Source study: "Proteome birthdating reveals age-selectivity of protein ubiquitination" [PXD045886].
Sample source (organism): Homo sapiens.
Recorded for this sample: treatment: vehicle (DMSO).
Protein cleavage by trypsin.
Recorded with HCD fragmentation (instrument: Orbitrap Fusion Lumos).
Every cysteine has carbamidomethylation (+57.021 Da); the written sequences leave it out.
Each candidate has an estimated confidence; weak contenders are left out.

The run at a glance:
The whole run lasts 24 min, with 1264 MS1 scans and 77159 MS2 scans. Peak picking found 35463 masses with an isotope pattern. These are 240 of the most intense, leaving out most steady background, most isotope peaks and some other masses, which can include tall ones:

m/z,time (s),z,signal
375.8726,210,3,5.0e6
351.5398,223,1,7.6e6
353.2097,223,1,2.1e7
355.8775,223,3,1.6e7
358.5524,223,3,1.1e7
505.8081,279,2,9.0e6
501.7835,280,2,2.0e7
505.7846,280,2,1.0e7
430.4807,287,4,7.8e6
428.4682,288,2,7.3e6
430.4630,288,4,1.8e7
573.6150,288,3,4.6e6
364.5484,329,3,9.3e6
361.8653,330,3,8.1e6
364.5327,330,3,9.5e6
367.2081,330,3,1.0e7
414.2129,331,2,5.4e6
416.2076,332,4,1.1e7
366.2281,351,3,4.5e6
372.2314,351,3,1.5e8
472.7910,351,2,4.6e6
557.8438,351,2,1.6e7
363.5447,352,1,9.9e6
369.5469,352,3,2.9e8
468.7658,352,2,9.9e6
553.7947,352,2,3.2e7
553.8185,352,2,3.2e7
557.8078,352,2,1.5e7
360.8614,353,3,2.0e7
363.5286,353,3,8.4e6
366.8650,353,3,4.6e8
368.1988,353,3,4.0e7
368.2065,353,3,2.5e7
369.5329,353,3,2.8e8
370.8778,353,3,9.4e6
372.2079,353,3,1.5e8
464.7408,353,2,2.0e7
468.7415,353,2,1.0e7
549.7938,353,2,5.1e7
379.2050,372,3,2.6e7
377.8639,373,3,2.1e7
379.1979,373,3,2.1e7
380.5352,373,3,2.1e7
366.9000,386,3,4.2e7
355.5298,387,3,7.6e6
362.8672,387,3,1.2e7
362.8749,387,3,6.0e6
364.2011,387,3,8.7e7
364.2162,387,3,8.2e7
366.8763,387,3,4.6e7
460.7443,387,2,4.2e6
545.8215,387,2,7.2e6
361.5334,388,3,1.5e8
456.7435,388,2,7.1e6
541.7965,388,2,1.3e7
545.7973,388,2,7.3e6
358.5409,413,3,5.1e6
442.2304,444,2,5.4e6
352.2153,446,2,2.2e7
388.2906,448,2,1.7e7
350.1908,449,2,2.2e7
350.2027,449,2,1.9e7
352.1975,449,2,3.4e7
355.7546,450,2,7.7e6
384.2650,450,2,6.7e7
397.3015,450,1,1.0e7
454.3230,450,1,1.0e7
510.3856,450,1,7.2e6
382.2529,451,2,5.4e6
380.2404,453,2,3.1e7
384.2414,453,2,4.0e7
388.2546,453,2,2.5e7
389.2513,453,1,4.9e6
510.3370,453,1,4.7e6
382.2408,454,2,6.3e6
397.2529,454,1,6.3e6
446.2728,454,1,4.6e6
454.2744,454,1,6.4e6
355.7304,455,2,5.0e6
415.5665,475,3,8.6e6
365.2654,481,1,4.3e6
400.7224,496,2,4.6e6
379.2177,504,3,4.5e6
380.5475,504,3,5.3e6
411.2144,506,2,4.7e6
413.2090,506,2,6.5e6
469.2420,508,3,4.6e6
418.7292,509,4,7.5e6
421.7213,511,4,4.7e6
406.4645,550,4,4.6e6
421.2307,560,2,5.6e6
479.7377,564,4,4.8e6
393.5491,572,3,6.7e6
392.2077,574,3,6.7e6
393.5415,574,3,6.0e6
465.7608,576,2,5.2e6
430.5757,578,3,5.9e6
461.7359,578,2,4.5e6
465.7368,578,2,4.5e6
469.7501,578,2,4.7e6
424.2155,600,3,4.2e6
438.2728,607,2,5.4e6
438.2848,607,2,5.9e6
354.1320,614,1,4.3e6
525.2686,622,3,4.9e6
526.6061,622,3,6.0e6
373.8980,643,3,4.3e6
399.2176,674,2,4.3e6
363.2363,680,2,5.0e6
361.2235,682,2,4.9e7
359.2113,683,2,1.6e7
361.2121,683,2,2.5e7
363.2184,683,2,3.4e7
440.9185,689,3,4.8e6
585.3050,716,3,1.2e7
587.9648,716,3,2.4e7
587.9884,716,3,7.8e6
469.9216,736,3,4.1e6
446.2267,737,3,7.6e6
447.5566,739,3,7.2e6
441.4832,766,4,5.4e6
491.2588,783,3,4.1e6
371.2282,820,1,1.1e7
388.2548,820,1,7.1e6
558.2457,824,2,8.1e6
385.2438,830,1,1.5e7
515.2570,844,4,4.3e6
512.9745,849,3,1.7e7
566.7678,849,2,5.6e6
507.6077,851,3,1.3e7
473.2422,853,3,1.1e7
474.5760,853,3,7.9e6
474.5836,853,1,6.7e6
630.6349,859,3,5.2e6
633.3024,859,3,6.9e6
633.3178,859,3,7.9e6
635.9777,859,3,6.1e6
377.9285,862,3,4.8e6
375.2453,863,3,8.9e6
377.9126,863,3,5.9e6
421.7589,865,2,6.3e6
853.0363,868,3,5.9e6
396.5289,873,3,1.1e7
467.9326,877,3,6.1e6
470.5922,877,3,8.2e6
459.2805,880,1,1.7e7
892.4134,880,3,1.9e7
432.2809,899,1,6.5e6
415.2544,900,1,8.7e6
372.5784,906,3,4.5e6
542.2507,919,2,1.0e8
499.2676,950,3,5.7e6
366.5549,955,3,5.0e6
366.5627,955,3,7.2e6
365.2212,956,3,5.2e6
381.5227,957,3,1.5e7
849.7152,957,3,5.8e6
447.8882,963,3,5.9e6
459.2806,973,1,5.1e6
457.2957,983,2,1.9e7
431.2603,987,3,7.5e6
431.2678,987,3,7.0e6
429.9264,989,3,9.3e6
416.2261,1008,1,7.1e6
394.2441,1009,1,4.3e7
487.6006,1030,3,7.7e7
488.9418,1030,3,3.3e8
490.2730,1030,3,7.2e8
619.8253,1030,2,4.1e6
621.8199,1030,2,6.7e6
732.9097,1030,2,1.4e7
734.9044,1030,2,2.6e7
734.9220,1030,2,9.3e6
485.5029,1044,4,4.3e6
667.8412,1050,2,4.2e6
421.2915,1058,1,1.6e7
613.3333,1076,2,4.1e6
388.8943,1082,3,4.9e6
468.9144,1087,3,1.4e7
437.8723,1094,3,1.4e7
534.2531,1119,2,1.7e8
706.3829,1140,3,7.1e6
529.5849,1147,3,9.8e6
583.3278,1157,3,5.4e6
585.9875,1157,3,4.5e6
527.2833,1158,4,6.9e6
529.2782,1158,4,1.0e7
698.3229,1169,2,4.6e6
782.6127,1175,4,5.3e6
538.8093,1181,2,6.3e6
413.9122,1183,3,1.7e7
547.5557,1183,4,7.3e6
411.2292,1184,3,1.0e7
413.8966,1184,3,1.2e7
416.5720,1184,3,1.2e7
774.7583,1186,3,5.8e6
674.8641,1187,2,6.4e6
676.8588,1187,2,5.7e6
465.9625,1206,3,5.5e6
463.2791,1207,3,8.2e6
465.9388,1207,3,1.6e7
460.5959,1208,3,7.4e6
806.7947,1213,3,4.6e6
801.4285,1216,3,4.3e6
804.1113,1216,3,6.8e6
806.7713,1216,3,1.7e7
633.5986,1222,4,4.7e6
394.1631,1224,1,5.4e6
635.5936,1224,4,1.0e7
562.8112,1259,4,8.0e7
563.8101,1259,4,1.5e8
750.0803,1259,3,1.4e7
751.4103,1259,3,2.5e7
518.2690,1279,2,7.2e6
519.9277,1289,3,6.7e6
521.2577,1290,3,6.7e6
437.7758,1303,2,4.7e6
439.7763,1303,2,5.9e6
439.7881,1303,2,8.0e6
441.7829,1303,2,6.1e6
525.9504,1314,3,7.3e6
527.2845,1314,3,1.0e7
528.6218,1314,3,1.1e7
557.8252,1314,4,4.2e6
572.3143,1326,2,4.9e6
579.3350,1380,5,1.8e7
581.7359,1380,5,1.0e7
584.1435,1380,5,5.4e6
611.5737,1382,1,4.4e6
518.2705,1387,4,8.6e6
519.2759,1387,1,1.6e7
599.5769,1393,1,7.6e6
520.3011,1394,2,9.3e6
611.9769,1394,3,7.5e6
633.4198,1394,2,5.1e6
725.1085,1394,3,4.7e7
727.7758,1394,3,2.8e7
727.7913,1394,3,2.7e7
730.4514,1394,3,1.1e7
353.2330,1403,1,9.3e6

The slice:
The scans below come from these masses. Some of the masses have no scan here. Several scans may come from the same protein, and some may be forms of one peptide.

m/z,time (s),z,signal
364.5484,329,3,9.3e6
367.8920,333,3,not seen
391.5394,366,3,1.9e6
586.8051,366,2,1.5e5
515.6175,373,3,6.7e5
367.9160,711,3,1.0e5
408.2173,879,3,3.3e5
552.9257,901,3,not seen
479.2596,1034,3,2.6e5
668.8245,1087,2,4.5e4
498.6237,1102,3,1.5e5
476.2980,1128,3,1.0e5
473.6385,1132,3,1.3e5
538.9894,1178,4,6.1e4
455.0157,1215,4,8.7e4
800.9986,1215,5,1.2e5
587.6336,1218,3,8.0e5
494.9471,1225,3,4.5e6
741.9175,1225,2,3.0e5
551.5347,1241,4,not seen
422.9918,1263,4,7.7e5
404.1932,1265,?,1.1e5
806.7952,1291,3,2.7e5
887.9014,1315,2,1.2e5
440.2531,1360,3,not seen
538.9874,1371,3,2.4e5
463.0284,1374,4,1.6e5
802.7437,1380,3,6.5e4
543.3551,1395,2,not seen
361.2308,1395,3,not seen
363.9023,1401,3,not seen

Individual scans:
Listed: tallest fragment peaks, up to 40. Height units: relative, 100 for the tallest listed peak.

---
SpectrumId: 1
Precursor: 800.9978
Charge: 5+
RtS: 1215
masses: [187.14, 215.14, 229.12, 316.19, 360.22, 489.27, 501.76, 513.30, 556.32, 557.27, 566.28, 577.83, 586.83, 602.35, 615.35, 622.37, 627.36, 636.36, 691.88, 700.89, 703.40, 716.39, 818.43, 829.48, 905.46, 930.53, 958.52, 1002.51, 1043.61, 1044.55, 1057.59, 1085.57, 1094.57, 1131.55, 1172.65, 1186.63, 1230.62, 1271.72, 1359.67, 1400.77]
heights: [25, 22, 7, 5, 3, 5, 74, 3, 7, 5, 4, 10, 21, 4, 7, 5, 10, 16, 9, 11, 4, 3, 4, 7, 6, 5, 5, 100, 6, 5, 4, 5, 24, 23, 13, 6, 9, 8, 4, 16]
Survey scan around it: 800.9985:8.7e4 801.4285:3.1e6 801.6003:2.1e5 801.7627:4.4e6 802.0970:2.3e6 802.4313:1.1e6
Assigned peaks: 1002.51 y7 | 501.76 y7^2 | 1230.62 y9 | 1359.67 y10 | 215.14 b2 | 187.14 a2 | 316.19 a3 | 229.12 int(EV)
Proposed sequence: TIEFPILK[Label:2H(4)]CWAHSEVAAPCALENEDICQWNK[Label:2H(4)]MK[Label:2H(4)], probability 0.55; alternatively anything else, probability 0.45

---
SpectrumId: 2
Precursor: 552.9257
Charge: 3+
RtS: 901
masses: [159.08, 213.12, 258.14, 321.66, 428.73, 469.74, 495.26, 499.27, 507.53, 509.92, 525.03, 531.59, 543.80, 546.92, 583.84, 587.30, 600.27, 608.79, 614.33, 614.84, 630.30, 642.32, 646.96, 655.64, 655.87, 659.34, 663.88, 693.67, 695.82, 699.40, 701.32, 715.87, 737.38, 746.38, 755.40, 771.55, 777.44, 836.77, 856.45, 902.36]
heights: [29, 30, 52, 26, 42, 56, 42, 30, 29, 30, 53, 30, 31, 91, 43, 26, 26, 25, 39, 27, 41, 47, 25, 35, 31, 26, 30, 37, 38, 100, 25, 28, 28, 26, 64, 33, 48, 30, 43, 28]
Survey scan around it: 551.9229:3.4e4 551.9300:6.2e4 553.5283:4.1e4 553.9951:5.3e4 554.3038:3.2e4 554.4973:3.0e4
Assigned peaks: no ion series assigned
Proposed sequence: none found

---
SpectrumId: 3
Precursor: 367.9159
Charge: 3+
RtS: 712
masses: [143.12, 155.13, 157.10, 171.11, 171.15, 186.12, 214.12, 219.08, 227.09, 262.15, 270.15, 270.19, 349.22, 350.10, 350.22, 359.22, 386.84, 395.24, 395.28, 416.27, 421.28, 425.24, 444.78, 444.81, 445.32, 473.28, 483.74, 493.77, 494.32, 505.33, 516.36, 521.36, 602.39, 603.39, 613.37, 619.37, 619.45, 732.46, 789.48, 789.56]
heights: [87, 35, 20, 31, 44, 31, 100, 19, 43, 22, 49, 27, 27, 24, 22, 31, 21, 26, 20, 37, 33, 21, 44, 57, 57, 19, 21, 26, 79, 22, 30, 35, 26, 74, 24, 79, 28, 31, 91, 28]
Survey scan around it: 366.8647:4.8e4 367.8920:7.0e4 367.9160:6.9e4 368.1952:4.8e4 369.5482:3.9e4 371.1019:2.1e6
Assigned peaks: no ion series assigned
Proposed sequence: unidentified

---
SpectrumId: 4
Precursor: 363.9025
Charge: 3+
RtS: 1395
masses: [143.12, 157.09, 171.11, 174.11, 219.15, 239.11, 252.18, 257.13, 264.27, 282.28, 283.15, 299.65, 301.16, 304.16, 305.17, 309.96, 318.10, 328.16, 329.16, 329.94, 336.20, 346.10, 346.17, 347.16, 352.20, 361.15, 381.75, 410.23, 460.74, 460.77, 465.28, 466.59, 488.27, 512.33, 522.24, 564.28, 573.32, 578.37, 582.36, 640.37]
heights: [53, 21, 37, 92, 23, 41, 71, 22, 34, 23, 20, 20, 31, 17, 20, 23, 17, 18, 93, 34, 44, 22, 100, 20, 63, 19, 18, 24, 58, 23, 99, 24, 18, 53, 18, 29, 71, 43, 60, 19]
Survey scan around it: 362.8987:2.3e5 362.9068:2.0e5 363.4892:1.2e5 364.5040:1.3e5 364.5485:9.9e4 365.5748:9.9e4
Assigned peaks: 252.18 y2 | 512.33 y4 | 239.11 b2 | 352.20 b3 | 465.28 b4 | 578.37 b5
Proposed sequence: THILLFLPK[Label:13C(6)15N(2)], probability 0.98

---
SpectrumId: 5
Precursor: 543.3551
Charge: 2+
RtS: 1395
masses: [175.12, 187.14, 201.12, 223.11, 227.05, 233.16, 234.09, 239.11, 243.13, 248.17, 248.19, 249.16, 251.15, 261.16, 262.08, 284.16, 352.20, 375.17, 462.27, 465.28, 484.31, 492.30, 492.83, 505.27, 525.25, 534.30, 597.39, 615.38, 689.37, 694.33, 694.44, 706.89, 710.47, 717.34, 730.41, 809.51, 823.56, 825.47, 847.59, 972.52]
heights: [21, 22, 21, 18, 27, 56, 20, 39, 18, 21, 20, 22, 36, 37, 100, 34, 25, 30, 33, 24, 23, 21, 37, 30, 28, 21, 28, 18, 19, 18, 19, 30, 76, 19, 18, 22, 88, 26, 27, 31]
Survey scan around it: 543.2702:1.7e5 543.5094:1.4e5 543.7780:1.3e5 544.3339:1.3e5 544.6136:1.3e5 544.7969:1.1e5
Compared with scan 4, the neutral mass is about 3.99 Da lighter. Shared peaks include scan 4's b2, b3 and b4. Shifted by that mass: scan 4's y2 to 248.19.
Assigned peaks: 248.19 y2 | 847.59 y7 | 492.83 y8^2 | 239.11 b2 | 352.20 b3 | 465.28 b4
Proposed sequence: THILLFLPK[Label:2H(4)], probability 0.65; alternatively anything else, probability 0.35

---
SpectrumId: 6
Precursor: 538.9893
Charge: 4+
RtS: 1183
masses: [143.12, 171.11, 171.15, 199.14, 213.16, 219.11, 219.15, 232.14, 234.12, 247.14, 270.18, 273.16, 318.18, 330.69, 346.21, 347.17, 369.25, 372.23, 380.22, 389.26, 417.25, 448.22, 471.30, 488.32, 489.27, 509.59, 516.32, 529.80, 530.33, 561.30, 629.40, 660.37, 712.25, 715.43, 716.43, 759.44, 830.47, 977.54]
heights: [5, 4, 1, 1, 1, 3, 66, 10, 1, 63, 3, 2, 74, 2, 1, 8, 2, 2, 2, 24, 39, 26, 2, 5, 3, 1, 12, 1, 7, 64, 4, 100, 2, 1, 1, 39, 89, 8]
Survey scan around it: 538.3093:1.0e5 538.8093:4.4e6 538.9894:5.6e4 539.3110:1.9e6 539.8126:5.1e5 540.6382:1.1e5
Assigned peaks: no ion series assigned
Proposed sequence: no reliable match
Part of the spectrum fits: VFAVVITDGR, charge 2, m/z 538.81; its peaks: 232.14 y2 | 247.14 b2 | 318.18 b3 | 347.17 y3 | 417.25 b4 | 448.22 y4 | 516.32 b5 | 561.30 y5 | 629.40 b6 | 660.37 y6 | 759.44 y7 | 830.47 y8 | 977.54 y9

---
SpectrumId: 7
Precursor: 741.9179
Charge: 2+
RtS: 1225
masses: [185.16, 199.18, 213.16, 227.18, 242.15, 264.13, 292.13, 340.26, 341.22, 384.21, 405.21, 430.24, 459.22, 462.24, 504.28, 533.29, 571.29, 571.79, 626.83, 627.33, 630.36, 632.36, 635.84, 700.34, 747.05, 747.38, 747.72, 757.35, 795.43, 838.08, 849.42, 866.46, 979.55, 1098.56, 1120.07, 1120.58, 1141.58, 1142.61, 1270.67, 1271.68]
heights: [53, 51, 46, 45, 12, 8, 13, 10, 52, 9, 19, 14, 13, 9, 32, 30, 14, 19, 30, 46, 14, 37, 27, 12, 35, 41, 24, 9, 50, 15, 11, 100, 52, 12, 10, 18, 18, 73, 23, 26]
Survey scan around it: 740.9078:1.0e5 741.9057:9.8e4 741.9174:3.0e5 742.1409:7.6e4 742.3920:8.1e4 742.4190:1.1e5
Assigned peaks: 533.29 y5 | 632.36 y6 | 795.43 y7 | 866.46 y8 | 979.55 y9 | 1142.61 y10 | 1270.67 y11 | 635.84 y11^2 | 213.16 b2 | 341.22 b3 | 504.28 b4 | 849.42 y8-NH3 | 626.83 y11-H2O^2 | 627.33 y11-NH3^2 | 185.16 a2 | 242.15 int(IQ) | 264.13 int(QY-CO) | 292.13 int(QY) | 405.21 int(IQY) | 1271.68 y11 M+1
Proposed sequence: VIQYLAYVASSHK[Label:2H(4)], probability 0.99

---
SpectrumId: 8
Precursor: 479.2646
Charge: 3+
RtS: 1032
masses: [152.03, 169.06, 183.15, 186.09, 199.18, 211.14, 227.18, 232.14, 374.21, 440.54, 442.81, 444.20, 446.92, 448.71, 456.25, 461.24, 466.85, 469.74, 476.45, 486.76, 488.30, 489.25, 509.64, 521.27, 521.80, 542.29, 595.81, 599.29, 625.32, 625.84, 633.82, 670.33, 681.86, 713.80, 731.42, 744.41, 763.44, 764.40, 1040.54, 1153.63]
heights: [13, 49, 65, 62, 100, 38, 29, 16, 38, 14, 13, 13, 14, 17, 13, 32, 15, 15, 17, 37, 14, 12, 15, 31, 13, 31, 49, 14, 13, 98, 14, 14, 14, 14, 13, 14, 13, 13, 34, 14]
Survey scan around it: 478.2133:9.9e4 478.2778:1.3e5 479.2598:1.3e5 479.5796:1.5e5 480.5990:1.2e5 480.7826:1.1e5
Assigned peaks: 764.40 y6 | 1040.54 y8 | 1153.63 y9 | 625.84 y10^2 | 186.09 b2 | 169.06 b2-NH3 | 374.21 int(PIY)
Proposed sequence: GQPIYIQFSNHK[Label:2H(4)], probability 0.30; alternatively anything else, probability 0.70

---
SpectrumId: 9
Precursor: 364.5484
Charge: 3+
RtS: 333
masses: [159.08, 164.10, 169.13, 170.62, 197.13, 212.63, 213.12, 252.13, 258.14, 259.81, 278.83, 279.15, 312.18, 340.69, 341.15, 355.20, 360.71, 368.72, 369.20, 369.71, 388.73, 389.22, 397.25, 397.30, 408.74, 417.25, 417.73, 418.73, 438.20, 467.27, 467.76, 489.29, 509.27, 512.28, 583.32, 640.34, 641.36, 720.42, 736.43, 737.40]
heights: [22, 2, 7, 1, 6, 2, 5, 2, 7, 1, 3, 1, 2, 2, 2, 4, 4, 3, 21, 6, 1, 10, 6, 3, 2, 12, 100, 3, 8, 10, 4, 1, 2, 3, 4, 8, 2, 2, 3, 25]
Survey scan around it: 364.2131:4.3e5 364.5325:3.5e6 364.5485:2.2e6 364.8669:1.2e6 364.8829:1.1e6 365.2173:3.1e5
Assigned peaks: no ion series assigned
Proposed sequence: unidentified

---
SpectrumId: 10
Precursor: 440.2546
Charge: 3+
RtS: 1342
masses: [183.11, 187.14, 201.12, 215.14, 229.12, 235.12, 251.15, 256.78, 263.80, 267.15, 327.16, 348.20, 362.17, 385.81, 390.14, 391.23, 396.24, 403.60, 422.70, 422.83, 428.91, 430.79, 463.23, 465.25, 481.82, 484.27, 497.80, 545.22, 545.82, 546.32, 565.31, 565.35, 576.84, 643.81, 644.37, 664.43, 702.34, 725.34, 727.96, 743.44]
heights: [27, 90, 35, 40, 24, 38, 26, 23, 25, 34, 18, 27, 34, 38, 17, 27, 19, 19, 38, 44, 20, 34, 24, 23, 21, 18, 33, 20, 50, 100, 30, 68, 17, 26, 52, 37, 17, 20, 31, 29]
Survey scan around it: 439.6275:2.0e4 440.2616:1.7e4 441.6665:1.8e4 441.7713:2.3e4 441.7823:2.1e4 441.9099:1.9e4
Assigned peaks: 644.37 y5 | 743.44 y6 | 545.82 y9^2 | 229.12 b2 | 463.23 b4 | 201.12 a2
Proposed sequence: LDPHLVLDQLR, probability 0.90

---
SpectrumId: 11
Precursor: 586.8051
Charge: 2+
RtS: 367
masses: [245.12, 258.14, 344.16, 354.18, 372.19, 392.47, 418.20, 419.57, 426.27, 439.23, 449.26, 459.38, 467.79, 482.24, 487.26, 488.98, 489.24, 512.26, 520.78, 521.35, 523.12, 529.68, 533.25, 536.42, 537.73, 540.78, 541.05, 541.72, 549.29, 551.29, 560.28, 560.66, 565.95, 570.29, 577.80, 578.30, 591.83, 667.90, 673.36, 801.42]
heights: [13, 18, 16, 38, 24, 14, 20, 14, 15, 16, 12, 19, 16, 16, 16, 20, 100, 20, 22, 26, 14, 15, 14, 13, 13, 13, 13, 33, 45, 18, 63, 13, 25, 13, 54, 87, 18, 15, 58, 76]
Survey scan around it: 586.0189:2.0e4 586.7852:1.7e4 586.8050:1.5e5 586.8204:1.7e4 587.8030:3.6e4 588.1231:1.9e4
Assigned peaks: 418.20 y3 | 489.24 y4 | 245.12 y4^2 | 560.28 y5 | 673.36 y6 | 801.42 y7 | 372.19 b2 | 354.18 b2-H2O | 482.24 b3-H2O | 577.80 precursor-H2O^2
Proposed sequence: EK[GG]QLAAENR, probability 0.99

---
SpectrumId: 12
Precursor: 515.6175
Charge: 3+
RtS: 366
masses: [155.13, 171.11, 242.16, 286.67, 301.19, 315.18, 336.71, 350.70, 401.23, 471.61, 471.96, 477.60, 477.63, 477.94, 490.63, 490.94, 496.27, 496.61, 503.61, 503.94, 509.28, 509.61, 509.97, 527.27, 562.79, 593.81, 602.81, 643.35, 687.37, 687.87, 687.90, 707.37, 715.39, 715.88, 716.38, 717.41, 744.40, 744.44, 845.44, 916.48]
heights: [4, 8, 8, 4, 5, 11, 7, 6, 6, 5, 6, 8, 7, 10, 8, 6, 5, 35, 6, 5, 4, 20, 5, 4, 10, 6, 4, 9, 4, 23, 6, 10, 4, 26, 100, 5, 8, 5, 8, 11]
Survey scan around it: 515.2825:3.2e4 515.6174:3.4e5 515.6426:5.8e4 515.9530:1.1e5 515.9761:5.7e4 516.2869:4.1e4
Assigned peaks: no ion series assigned
Proposed sequence: unassigned

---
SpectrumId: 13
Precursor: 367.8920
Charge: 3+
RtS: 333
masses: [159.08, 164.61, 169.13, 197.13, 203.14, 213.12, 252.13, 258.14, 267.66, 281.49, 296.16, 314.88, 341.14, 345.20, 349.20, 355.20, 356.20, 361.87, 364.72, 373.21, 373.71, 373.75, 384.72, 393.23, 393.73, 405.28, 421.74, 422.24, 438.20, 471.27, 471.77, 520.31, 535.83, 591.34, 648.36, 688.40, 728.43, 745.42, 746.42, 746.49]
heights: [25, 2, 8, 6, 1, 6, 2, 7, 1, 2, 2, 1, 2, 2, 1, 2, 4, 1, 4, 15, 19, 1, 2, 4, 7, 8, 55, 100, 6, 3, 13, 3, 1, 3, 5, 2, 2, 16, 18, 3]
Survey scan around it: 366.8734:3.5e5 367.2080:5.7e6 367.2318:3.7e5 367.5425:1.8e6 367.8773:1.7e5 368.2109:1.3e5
Assigned peaks: no ion series assigned
Proposed sequence: unknown

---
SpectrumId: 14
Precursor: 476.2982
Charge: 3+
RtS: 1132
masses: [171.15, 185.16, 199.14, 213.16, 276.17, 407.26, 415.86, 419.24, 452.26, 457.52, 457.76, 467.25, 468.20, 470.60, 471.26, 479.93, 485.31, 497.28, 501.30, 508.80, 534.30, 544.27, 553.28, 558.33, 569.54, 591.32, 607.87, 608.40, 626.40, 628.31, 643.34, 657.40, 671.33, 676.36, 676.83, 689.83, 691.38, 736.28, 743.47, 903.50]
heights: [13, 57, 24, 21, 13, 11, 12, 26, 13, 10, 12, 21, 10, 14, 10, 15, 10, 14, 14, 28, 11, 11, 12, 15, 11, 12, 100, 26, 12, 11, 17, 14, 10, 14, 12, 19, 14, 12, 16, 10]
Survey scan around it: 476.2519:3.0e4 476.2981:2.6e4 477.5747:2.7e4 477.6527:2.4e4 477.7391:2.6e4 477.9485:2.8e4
Assigned peaks: 743.47 y6 | 903.50 y7 | 452.26 y7^2 | 508.80 y8^2 | 558.33 y9^2 | 607.87 y10^2 | 657.40 y11^2 | 213.16 b2 | 185.16 a2
Proposed sequence: LVVVLCNLK[Label:13C(6)15N(2)]PQK[Label:13C(6)15N(2)], probability 0.99

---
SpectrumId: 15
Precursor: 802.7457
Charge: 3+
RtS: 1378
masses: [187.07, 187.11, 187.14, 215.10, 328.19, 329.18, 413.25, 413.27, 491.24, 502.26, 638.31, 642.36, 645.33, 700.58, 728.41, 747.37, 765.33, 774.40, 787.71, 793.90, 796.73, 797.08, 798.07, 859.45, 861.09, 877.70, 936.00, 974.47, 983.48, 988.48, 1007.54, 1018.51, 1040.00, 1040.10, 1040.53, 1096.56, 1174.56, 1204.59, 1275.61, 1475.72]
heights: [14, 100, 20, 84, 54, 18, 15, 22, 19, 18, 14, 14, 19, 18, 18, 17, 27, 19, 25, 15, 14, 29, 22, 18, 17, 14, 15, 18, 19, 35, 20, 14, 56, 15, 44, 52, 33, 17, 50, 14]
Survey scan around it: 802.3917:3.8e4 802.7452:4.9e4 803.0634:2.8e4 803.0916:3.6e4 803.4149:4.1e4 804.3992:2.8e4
Assigned peaks: no ion series assigned
Proposed sequence: no confident match

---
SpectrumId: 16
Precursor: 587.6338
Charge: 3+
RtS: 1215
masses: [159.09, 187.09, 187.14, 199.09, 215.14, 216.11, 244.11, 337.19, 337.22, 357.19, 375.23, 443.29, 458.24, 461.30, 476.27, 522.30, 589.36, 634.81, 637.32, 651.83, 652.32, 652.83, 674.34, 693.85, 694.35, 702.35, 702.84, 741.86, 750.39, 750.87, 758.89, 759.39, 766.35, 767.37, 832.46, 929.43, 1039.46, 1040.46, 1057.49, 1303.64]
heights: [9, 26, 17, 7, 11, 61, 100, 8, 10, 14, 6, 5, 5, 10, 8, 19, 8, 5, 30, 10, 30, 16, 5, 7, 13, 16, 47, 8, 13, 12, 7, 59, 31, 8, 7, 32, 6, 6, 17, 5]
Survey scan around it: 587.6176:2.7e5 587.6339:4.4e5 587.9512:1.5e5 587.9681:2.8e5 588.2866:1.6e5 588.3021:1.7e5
Assigned peaks: no ion series assigned
Proposed sequence: no peptide assigned

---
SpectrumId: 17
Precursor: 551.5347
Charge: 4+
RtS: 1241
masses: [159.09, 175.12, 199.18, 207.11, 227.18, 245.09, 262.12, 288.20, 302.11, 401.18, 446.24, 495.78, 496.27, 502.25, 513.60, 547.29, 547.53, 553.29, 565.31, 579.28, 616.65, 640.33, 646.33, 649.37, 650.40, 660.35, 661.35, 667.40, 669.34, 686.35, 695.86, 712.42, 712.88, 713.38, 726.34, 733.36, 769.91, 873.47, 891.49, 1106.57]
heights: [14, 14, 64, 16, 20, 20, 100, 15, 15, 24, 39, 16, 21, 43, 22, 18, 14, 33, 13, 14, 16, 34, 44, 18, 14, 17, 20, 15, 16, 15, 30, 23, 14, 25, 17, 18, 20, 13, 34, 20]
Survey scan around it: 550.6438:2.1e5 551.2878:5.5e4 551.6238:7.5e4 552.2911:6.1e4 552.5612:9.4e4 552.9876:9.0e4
Assigned peaks: no ion series assigned
Proposed sequence: none found

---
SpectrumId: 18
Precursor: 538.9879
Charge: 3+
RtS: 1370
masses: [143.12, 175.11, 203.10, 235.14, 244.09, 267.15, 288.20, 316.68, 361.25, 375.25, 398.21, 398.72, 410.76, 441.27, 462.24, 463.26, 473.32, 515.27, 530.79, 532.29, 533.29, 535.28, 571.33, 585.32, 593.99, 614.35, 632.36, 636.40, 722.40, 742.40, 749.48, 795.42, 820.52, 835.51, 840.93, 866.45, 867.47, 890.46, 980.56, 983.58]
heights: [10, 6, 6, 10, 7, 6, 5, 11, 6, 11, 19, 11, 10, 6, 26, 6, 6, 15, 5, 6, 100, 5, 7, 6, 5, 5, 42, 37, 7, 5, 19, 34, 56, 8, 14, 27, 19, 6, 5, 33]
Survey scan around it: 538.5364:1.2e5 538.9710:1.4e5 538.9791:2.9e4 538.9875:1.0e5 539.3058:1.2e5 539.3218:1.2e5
Against scan 7, this peptide measures about 132.12 Da heavier. Recurring here: scan 7's y5, y6, y7 and y8. Moved by the same mass: that scan's b4 to 636.40 (b5 here).
Assigned peaks: 288.20 y2 | 533.29 y5 | 267.15 y5^2 | 632.36 y6 | 795.42 y7 | 866.45 y8 | 636.40 b5 | 749.48 b6 | 375.25 b6^2 | 820.52 b7 | 410.76 b7^2 | 983.58 b8 | 614.35 y6-H2O
Proposed sequence: K[Label:2H(4)]VIQYLAYVASSHK[Label:2H(4)], probability 0.90

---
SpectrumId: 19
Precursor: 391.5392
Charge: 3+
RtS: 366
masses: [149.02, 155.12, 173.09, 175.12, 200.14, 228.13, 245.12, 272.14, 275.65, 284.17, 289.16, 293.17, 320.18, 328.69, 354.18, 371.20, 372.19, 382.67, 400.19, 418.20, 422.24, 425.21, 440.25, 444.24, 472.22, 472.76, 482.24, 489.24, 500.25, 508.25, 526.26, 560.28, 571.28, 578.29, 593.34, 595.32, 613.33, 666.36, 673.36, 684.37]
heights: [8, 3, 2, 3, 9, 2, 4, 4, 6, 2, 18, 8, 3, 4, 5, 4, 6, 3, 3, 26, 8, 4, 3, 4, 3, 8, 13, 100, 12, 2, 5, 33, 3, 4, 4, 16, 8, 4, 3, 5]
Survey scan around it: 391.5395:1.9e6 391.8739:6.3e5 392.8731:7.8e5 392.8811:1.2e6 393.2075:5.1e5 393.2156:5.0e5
Same neutral mass as scan 11, in a different charge state and at about the same time. Recurring here: scan 11's b2, y3, y4, y4^2, y5 and y6.
Assigned peaks: 175.12 y1 | 289.16 y2 | 418.20 y3 | 489.24 y4 | 245.12 y4^2 | 560.28 y5 | 673.36 y6 | 372.19 b2 | 500.25 b3 | 613.33 b4 | 684.37 b5 | 272.14 y2-NH3 | 400.19 y3-H2O | 472.22 y4-NH3 | 354.18 b2-H2O | 482.24 b3-H2O | 595.32 b4-H2O | 666.36 b5-H2O | 371.20 int(K[GG]Q)
Proposed sequence: EK[GG]QLAAENR, probability 0.99

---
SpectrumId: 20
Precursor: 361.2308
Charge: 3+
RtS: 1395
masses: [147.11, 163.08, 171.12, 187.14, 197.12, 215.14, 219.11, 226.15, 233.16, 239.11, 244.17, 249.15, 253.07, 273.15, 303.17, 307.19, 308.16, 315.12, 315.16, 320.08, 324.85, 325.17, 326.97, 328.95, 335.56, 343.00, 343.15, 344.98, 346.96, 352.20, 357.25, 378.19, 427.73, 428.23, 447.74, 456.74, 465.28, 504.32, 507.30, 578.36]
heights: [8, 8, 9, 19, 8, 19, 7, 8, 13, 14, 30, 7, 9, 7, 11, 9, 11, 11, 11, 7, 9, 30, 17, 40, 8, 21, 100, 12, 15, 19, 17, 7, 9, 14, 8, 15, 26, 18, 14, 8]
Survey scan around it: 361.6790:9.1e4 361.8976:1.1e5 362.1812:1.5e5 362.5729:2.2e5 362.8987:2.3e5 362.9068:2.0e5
Against scan 4, this peptide measures about 8.02 Da lighter. Recurring here: that scan's b2, b3, b4 and b5. Moved by the same mass: scan 4's y2 to 244.17, y4 to 504.32.
Assigned peaks: 147.11 y1 | 244.17 y2 | 357.25 y3 | 504.32 y4 | 239.11 b2 | 352.20 b3 | 465.28 b4 | 578.36 b5 | 226.15 y2-H2O
Proposed sequence: THILLFLPK, probability 0.99

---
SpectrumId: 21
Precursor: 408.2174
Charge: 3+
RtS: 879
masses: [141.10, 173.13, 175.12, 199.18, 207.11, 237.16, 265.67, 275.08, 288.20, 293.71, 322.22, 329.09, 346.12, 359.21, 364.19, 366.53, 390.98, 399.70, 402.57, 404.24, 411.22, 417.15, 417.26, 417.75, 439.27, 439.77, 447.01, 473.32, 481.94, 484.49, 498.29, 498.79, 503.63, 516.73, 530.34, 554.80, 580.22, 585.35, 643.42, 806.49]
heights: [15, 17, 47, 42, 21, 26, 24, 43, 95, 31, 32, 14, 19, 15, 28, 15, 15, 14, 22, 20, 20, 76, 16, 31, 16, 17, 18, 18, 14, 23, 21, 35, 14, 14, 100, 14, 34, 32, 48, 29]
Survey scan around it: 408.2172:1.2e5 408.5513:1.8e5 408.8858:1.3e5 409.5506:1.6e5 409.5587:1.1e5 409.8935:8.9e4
Assigned peaks: 175.12 y1 | 288.20 y2 | 530.34 y3 | 265.67 y3^2 | 643.42 y4 | 322.22 y4^2 | 806.49 y5 | 439.27 y6^2 | 554.80 y8^2 | 275.08 b2 | 346.12 b3 | 417.15 b4 | 580.22 b5 | 329.09 b3-NH3 | 439.77 y6^2 M+1
Proposed sequence: NCAAYLK[GG]LR, probability 0.99

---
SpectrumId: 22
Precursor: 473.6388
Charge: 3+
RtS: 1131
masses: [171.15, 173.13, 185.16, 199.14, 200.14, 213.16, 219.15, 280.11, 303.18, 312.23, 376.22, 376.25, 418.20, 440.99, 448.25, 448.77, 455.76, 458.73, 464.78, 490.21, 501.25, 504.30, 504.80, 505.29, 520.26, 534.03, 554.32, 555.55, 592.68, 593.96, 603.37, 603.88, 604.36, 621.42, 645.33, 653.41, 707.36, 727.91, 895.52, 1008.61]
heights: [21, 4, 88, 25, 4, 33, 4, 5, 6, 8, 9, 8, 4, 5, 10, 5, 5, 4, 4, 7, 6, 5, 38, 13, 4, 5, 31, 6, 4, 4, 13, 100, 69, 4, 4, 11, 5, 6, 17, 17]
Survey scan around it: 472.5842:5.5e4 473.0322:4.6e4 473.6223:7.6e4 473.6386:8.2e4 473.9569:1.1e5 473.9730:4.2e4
Against scan 14, this peptide measures about 7.98 Da lighter. The peaks in common include that scan's b2. Moved by the same mass, divided by the ion's charge: that scan's y7 to 895.52, y8^2 to 504.80, y10^2 to 603.88, y11^2 to 653.41.
Assigned peaks: 376.25 y3 | 895.52 y7 | 1008.61 y8 | 504.80 y8^2 | 603.88 y10^2 | 653.41 y11^2 | 213.16 b2 | 312.23 b3 | 185.16 a2 | 171.15 int(VV-CO) | 199.14 int(VV) | 501.25 int(LCNL)
Proposed sequence: LVVVLCNLK[Label:2H(4)]PQK[Label:2H(4)], probability 0.99

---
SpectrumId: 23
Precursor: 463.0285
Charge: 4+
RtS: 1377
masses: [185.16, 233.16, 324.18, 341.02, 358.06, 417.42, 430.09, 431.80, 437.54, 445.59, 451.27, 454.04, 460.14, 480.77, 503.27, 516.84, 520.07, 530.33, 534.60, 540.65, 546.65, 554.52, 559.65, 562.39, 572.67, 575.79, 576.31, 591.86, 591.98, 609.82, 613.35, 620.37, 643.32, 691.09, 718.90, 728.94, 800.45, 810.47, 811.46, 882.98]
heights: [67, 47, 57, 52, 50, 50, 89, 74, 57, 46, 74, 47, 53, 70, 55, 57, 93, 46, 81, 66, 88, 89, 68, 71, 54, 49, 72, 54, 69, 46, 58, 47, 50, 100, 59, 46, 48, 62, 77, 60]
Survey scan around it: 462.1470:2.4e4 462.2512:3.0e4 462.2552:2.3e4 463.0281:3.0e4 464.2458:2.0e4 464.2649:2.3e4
Assigned peaks: no ion series assigned
Proposed sequence: no confident match

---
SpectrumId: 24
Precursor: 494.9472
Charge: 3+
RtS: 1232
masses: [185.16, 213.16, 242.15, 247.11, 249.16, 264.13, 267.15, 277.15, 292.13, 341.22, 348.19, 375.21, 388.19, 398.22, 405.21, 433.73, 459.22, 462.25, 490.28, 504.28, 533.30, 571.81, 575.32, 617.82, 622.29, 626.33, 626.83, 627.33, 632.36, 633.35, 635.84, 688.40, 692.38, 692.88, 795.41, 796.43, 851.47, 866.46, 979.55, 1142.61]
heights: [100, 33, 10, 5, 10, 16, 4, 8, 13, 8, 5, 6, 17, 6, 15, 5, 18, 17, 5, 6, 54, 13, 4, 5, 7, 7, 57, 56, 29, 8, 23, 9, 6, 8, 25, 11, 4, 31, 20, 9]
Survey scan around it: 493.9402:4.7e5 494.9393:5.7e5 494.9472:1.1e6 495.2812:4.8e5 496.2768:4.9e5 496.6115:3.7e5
The same neutral mass as scan 7, at another charge and at about the same time. Recurring here: scan 7's b3, b4, y5, y6, y8, y9, y10 and y11^2.
Assigned peaks: 533.30 y5 | 267.15 y5^2 | 632.36 y6 | 398.22 y7^2 | 866.46 y8 | 979.55 y9 | 490.28 y9^2 | 1142.61 y10 | 571.81 y10^2 | 635.84 y11^2 | 692.38 y12^2 | 213.16 b2 | 341.22 b3 | 504.28 b4 | 688.40 b6 | 851.47 b7 | 626.83 y11-H2O^2 | 627.33 y11-NH3^2 | 185.16 a2 | 242.15 int(IQ) | 249.16 int(YL-CO) | 264.13 int(QY-CO) | 277.15 int(YL) | 292.13 int(QY) | 348.19 int(YLA) | 405.21 int(IQY) | 692.88 y12^2 M+1
Proposed sequence: VIQYLAYVASSHK[Label:2H(4)], probability 0.99

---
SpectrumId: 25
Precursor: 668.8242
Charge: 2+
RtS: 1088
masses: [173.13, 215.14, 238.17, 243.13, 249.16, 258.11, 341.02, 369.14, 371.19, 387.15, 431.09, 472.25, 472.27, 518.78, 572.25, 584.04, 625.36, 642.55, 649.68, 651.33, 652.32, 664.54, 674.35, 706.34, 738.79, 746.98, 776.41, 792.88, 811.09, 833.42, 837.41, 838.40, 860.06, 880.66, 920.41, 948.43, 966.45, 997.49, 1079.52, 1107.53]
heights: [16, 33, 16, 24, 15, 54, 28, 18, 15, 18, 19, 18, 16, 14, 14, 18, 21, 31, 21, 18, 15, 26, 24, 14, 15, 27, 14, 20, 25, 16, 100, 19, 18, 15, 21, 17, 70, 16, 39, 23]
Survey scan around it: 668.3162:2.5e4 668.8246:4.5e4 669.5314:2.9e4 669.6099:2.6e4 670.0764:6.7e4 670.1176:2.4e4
Assigned peaks: 238.17 y2 | 472.27 y4 | 674.35 y6 | 837.41 y7 | 966.45 y8 | 258.11 b3 | 371.19 b4 | 948.43 y8-H2O
Proposed sequence: GAEIEYAMAYSK[Label:2H(4)], probability 0.99

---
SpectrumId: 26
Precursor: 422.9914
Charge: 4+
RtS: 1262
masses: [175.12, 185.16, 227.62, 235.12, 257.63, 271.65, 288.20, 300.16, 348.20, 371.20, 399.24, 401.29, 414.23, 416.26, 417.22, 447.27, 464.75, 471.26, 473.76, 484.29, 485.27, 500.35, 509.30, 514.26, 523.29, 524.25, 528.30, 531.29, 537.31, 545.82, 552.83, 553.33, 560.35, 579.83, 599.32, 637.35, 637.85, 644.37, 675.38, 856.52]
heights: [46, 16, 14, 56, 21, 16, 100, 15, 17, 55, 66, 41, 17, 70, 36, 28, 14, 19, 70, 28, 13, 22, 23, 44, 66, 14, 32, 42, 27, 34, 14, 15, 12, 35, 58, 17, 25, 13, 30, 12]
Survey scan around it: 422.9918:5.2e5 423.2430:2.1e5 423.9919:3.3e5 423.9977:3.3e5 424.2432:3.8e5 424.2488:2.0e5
Relative to scan 10, the neutral mass is about 370.19 Da heavier. The peaks in common include that scan's y5 and y9^2. Moved by the same mass: that scan's b2 to 599.32 (b5 here).
Assigned peaks: 175.12 y1 | 288.20 y2 | 416.26 y3 | 531.29 y4 | 644.37 y5 | 856.52 y7 | 545.82 y9^2 | 371.20 b3 | 484.29 b4 | 599.32 b5 | 300.16 b5^2 | 417.22 b7^2 | 473.76 b8^2 | 523.29 b9^2 | 579.83 b10^2 | 637.35 b11^2 | 399.24 y3-NH3 | 514.26 y4-NH3 | 257.63 y4-NH3^2 | 537.31 y9-NH3^2 | 464.75 b8-H2O^2 | 235.12 int(PH) | 348.20 int(PHL) | 447.27 int(PHLV) | 471.26 int(K[GG]LD) | 560.35 int(PHLVL) | 675.38 int(PHLVLD) | 637.85 b11^2 M+1
Proposed sequence: AGK[GG]LDPHLVLDQLR, probability 0.99

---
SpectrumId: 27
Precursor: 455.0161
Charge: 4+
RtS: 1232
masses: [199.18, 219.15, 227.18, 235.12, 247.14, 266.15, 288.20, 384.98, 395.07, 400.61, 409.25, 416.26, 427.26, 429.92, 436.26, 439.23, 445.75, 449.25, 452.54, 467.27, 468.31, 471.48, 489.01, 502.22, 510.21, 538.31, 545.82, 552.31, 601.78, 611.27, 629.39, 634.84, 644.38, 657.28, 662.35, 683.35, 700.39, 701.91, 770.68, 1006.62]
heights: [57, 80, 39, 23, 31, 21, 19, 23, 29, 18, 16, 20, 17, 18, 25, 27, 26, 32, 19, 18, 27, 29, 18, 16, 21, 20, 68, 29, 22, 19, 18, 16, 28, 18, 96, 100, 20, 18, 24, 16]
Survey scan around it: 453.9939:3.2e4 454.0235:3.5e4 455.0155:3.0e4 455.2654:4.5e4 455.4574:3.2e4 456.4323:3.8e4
Relative to scan 26, the neutral mass is about 128.10 Da heavier. Recurring here: that scan's y2, y3 and y9^2.
Assigned peaks: 288.20 y2 | 416.26 y3 | 266.15 y4^2 | 545.82 y9^2
Proposed sequence: K[GG]AGKLDPHLVLDQLR, probability 0.70; alternatively KAGK[GG]LDPHLVLDQLR, probability 0.20
Same sequence; the site is what is uncertain.

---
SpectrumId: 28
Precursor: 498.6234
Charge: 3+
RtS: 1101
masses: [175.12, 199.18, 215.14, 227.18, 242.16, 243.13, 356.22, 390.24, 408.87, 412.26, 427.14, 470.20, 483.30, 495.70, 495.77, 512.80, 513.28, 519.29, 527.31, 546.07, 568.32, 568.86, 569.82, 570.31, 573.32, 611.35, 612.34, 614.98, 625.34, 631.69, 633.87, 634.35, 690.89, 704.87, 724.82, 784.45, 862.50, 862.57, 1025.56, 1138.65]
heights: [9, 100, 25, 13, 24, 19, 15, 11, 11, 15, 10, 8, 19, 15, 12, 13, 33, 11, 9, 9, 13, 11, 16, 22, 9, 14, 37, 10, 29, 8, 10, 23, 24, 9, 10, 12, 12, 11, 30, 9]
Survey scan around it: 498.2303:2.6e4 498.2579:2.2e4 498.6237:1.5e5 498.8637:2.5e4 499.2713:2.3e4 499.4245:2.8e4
Assigned peaks: no ion series assigned
Proposed sequence: no reliable match

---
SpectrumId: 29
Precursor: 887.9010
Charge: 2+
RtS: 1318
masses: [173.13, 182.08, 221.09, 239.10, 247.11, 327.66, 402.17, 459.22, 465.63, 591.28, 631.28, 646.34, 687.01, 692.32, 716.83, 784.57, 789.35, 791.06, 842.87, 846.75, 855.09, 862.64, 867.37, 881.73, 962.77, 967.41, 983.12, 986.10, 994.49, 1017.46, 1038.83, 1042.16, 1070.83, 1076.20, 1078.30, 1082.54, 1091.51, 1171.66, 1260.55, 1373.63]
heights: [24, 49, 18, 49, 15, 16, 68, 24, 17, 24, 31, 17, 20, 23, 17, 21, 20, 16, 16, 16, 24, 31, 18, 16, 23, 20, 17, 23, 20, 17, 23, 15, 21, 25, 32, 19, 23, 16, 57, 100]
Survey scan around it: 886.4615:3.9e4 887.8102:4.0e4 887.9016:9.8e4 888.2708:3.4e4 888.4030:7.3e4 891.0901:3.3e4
Assigned peaks: 182.08 y1 | 239.10 y2 | 402.17 y3 | 459.22 b3 | 789.35 b6 | 1017.46 b8 | 1260.55 b10 | 1373.63 b11 | 221.09 y2-H2O
Proposed sequence: SK[GG]ESGWVENEIYGY, probability 0.99

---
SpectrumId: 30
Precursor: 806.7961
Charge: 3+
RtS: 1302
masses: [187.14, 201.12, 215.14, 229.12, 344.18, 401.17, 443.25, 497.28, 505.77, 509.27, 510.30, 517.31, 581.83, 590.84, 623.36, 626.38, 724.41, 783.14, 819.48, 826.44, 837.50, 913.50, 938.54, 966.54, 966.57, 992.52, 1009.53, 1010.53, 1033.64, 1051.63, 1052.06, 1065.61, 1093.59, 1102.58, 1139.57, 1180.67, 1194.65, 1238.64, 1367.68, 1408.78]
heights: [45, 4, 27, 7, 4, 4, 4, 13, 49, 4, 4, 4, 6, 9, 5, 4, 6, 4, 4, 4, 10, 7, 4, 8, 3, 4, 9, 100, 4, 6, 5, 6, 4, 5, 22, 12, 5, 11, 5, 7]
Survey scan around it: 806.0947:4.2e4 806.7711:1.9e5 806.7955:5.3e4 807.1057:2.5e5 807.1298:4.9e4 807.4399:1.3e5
Assigned peaks: no ion series assigned
Proposed sequence: unknown

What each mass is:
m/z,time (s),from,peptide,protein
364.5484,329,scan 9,no label,-
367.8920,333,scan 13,no label,-
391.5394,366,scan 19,EK[GG]QLAAENR,MYH9
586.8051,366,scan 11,EK[GG]QLAAENR,MYH9
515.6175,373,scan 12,no label,-
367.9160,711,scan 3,no label,-
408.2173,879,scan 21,NCAAYLK[GG]LR,MYH9 (or a close relative)
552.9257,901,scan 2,no label,-
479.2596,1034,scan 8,GQPIYIQFSNHK[Label:2H(4)] (only a guess),"PTBP1, if the peptide is right"
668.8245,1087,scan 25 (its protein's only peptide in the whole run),GAEIEYAMAYSK[Label:2H(4)],MYDGF (rests on one peptide)
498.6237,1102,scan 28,no label,-
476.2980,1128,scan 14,LVVVLCNLK[Label:13C(6)15N(2)]PQK[Label:13C(6)15N(2)],YARS1
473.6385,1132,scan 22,LVVVLCNLK[Label:2H(4)]PQK[Label:2H(4)],YARS1
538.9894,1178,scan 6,no label,-
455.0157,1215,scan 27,K[GG]AGKLDPHLVLDQLR (site uncertain),MYH9
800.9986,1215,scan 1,TIEFPILK[Label:2H(4)]CWAHSEVAAPCALENEDICQWNK[Label:2H(4)]MK[Label:2H(4)] (uncertain),"PIGX, if the peptide is right"
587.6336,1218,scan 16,no label,-
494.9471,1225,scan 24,VIQYLAYVASSHK[Label:2H(4)],MYH9
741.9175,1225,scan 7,VIQYLAYVASSHK[Label:2H(4)],MYH9
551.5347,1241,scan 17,no label,-
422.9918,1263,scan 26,AGK[GG]LDPHLVLDQLR,MYH9 (or a close relative)
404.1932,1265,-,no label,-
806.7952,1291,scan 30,no label,-
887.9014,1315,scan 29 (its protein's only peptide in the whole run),SK[GG]ESGWVENEIYGY,LAYN (rests on one peptide)
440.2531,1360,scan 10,LDPHLVLDQLR,MYH9 (or a close relative)
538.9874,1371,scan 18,K[Label:2H(4)]VIQYLAYVASSHK[Label:2H(4)],MYH9
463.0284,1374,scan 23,no label,-
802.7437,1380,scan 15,no label,-
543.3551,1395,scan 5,THILLFLPK[Label:2H(4)] (uncertain),"P4HB, if the peptide is right"
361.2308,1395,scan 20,THILLFLPK,P4HB
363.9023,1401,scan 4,THILLFLPK[Label:13C(6)15N(2)],P4HB

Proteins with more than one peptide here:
- Scans 7, 10, 11, 18, 19, 21, 24, 26 and 27: 7 peptides of Myosin-9 (MYH9, P35579). These scans cover residues 186-199, 679-693, 815-823 and 859-867 of its 1960 residues. 3 of the peptides could also come from a close relative.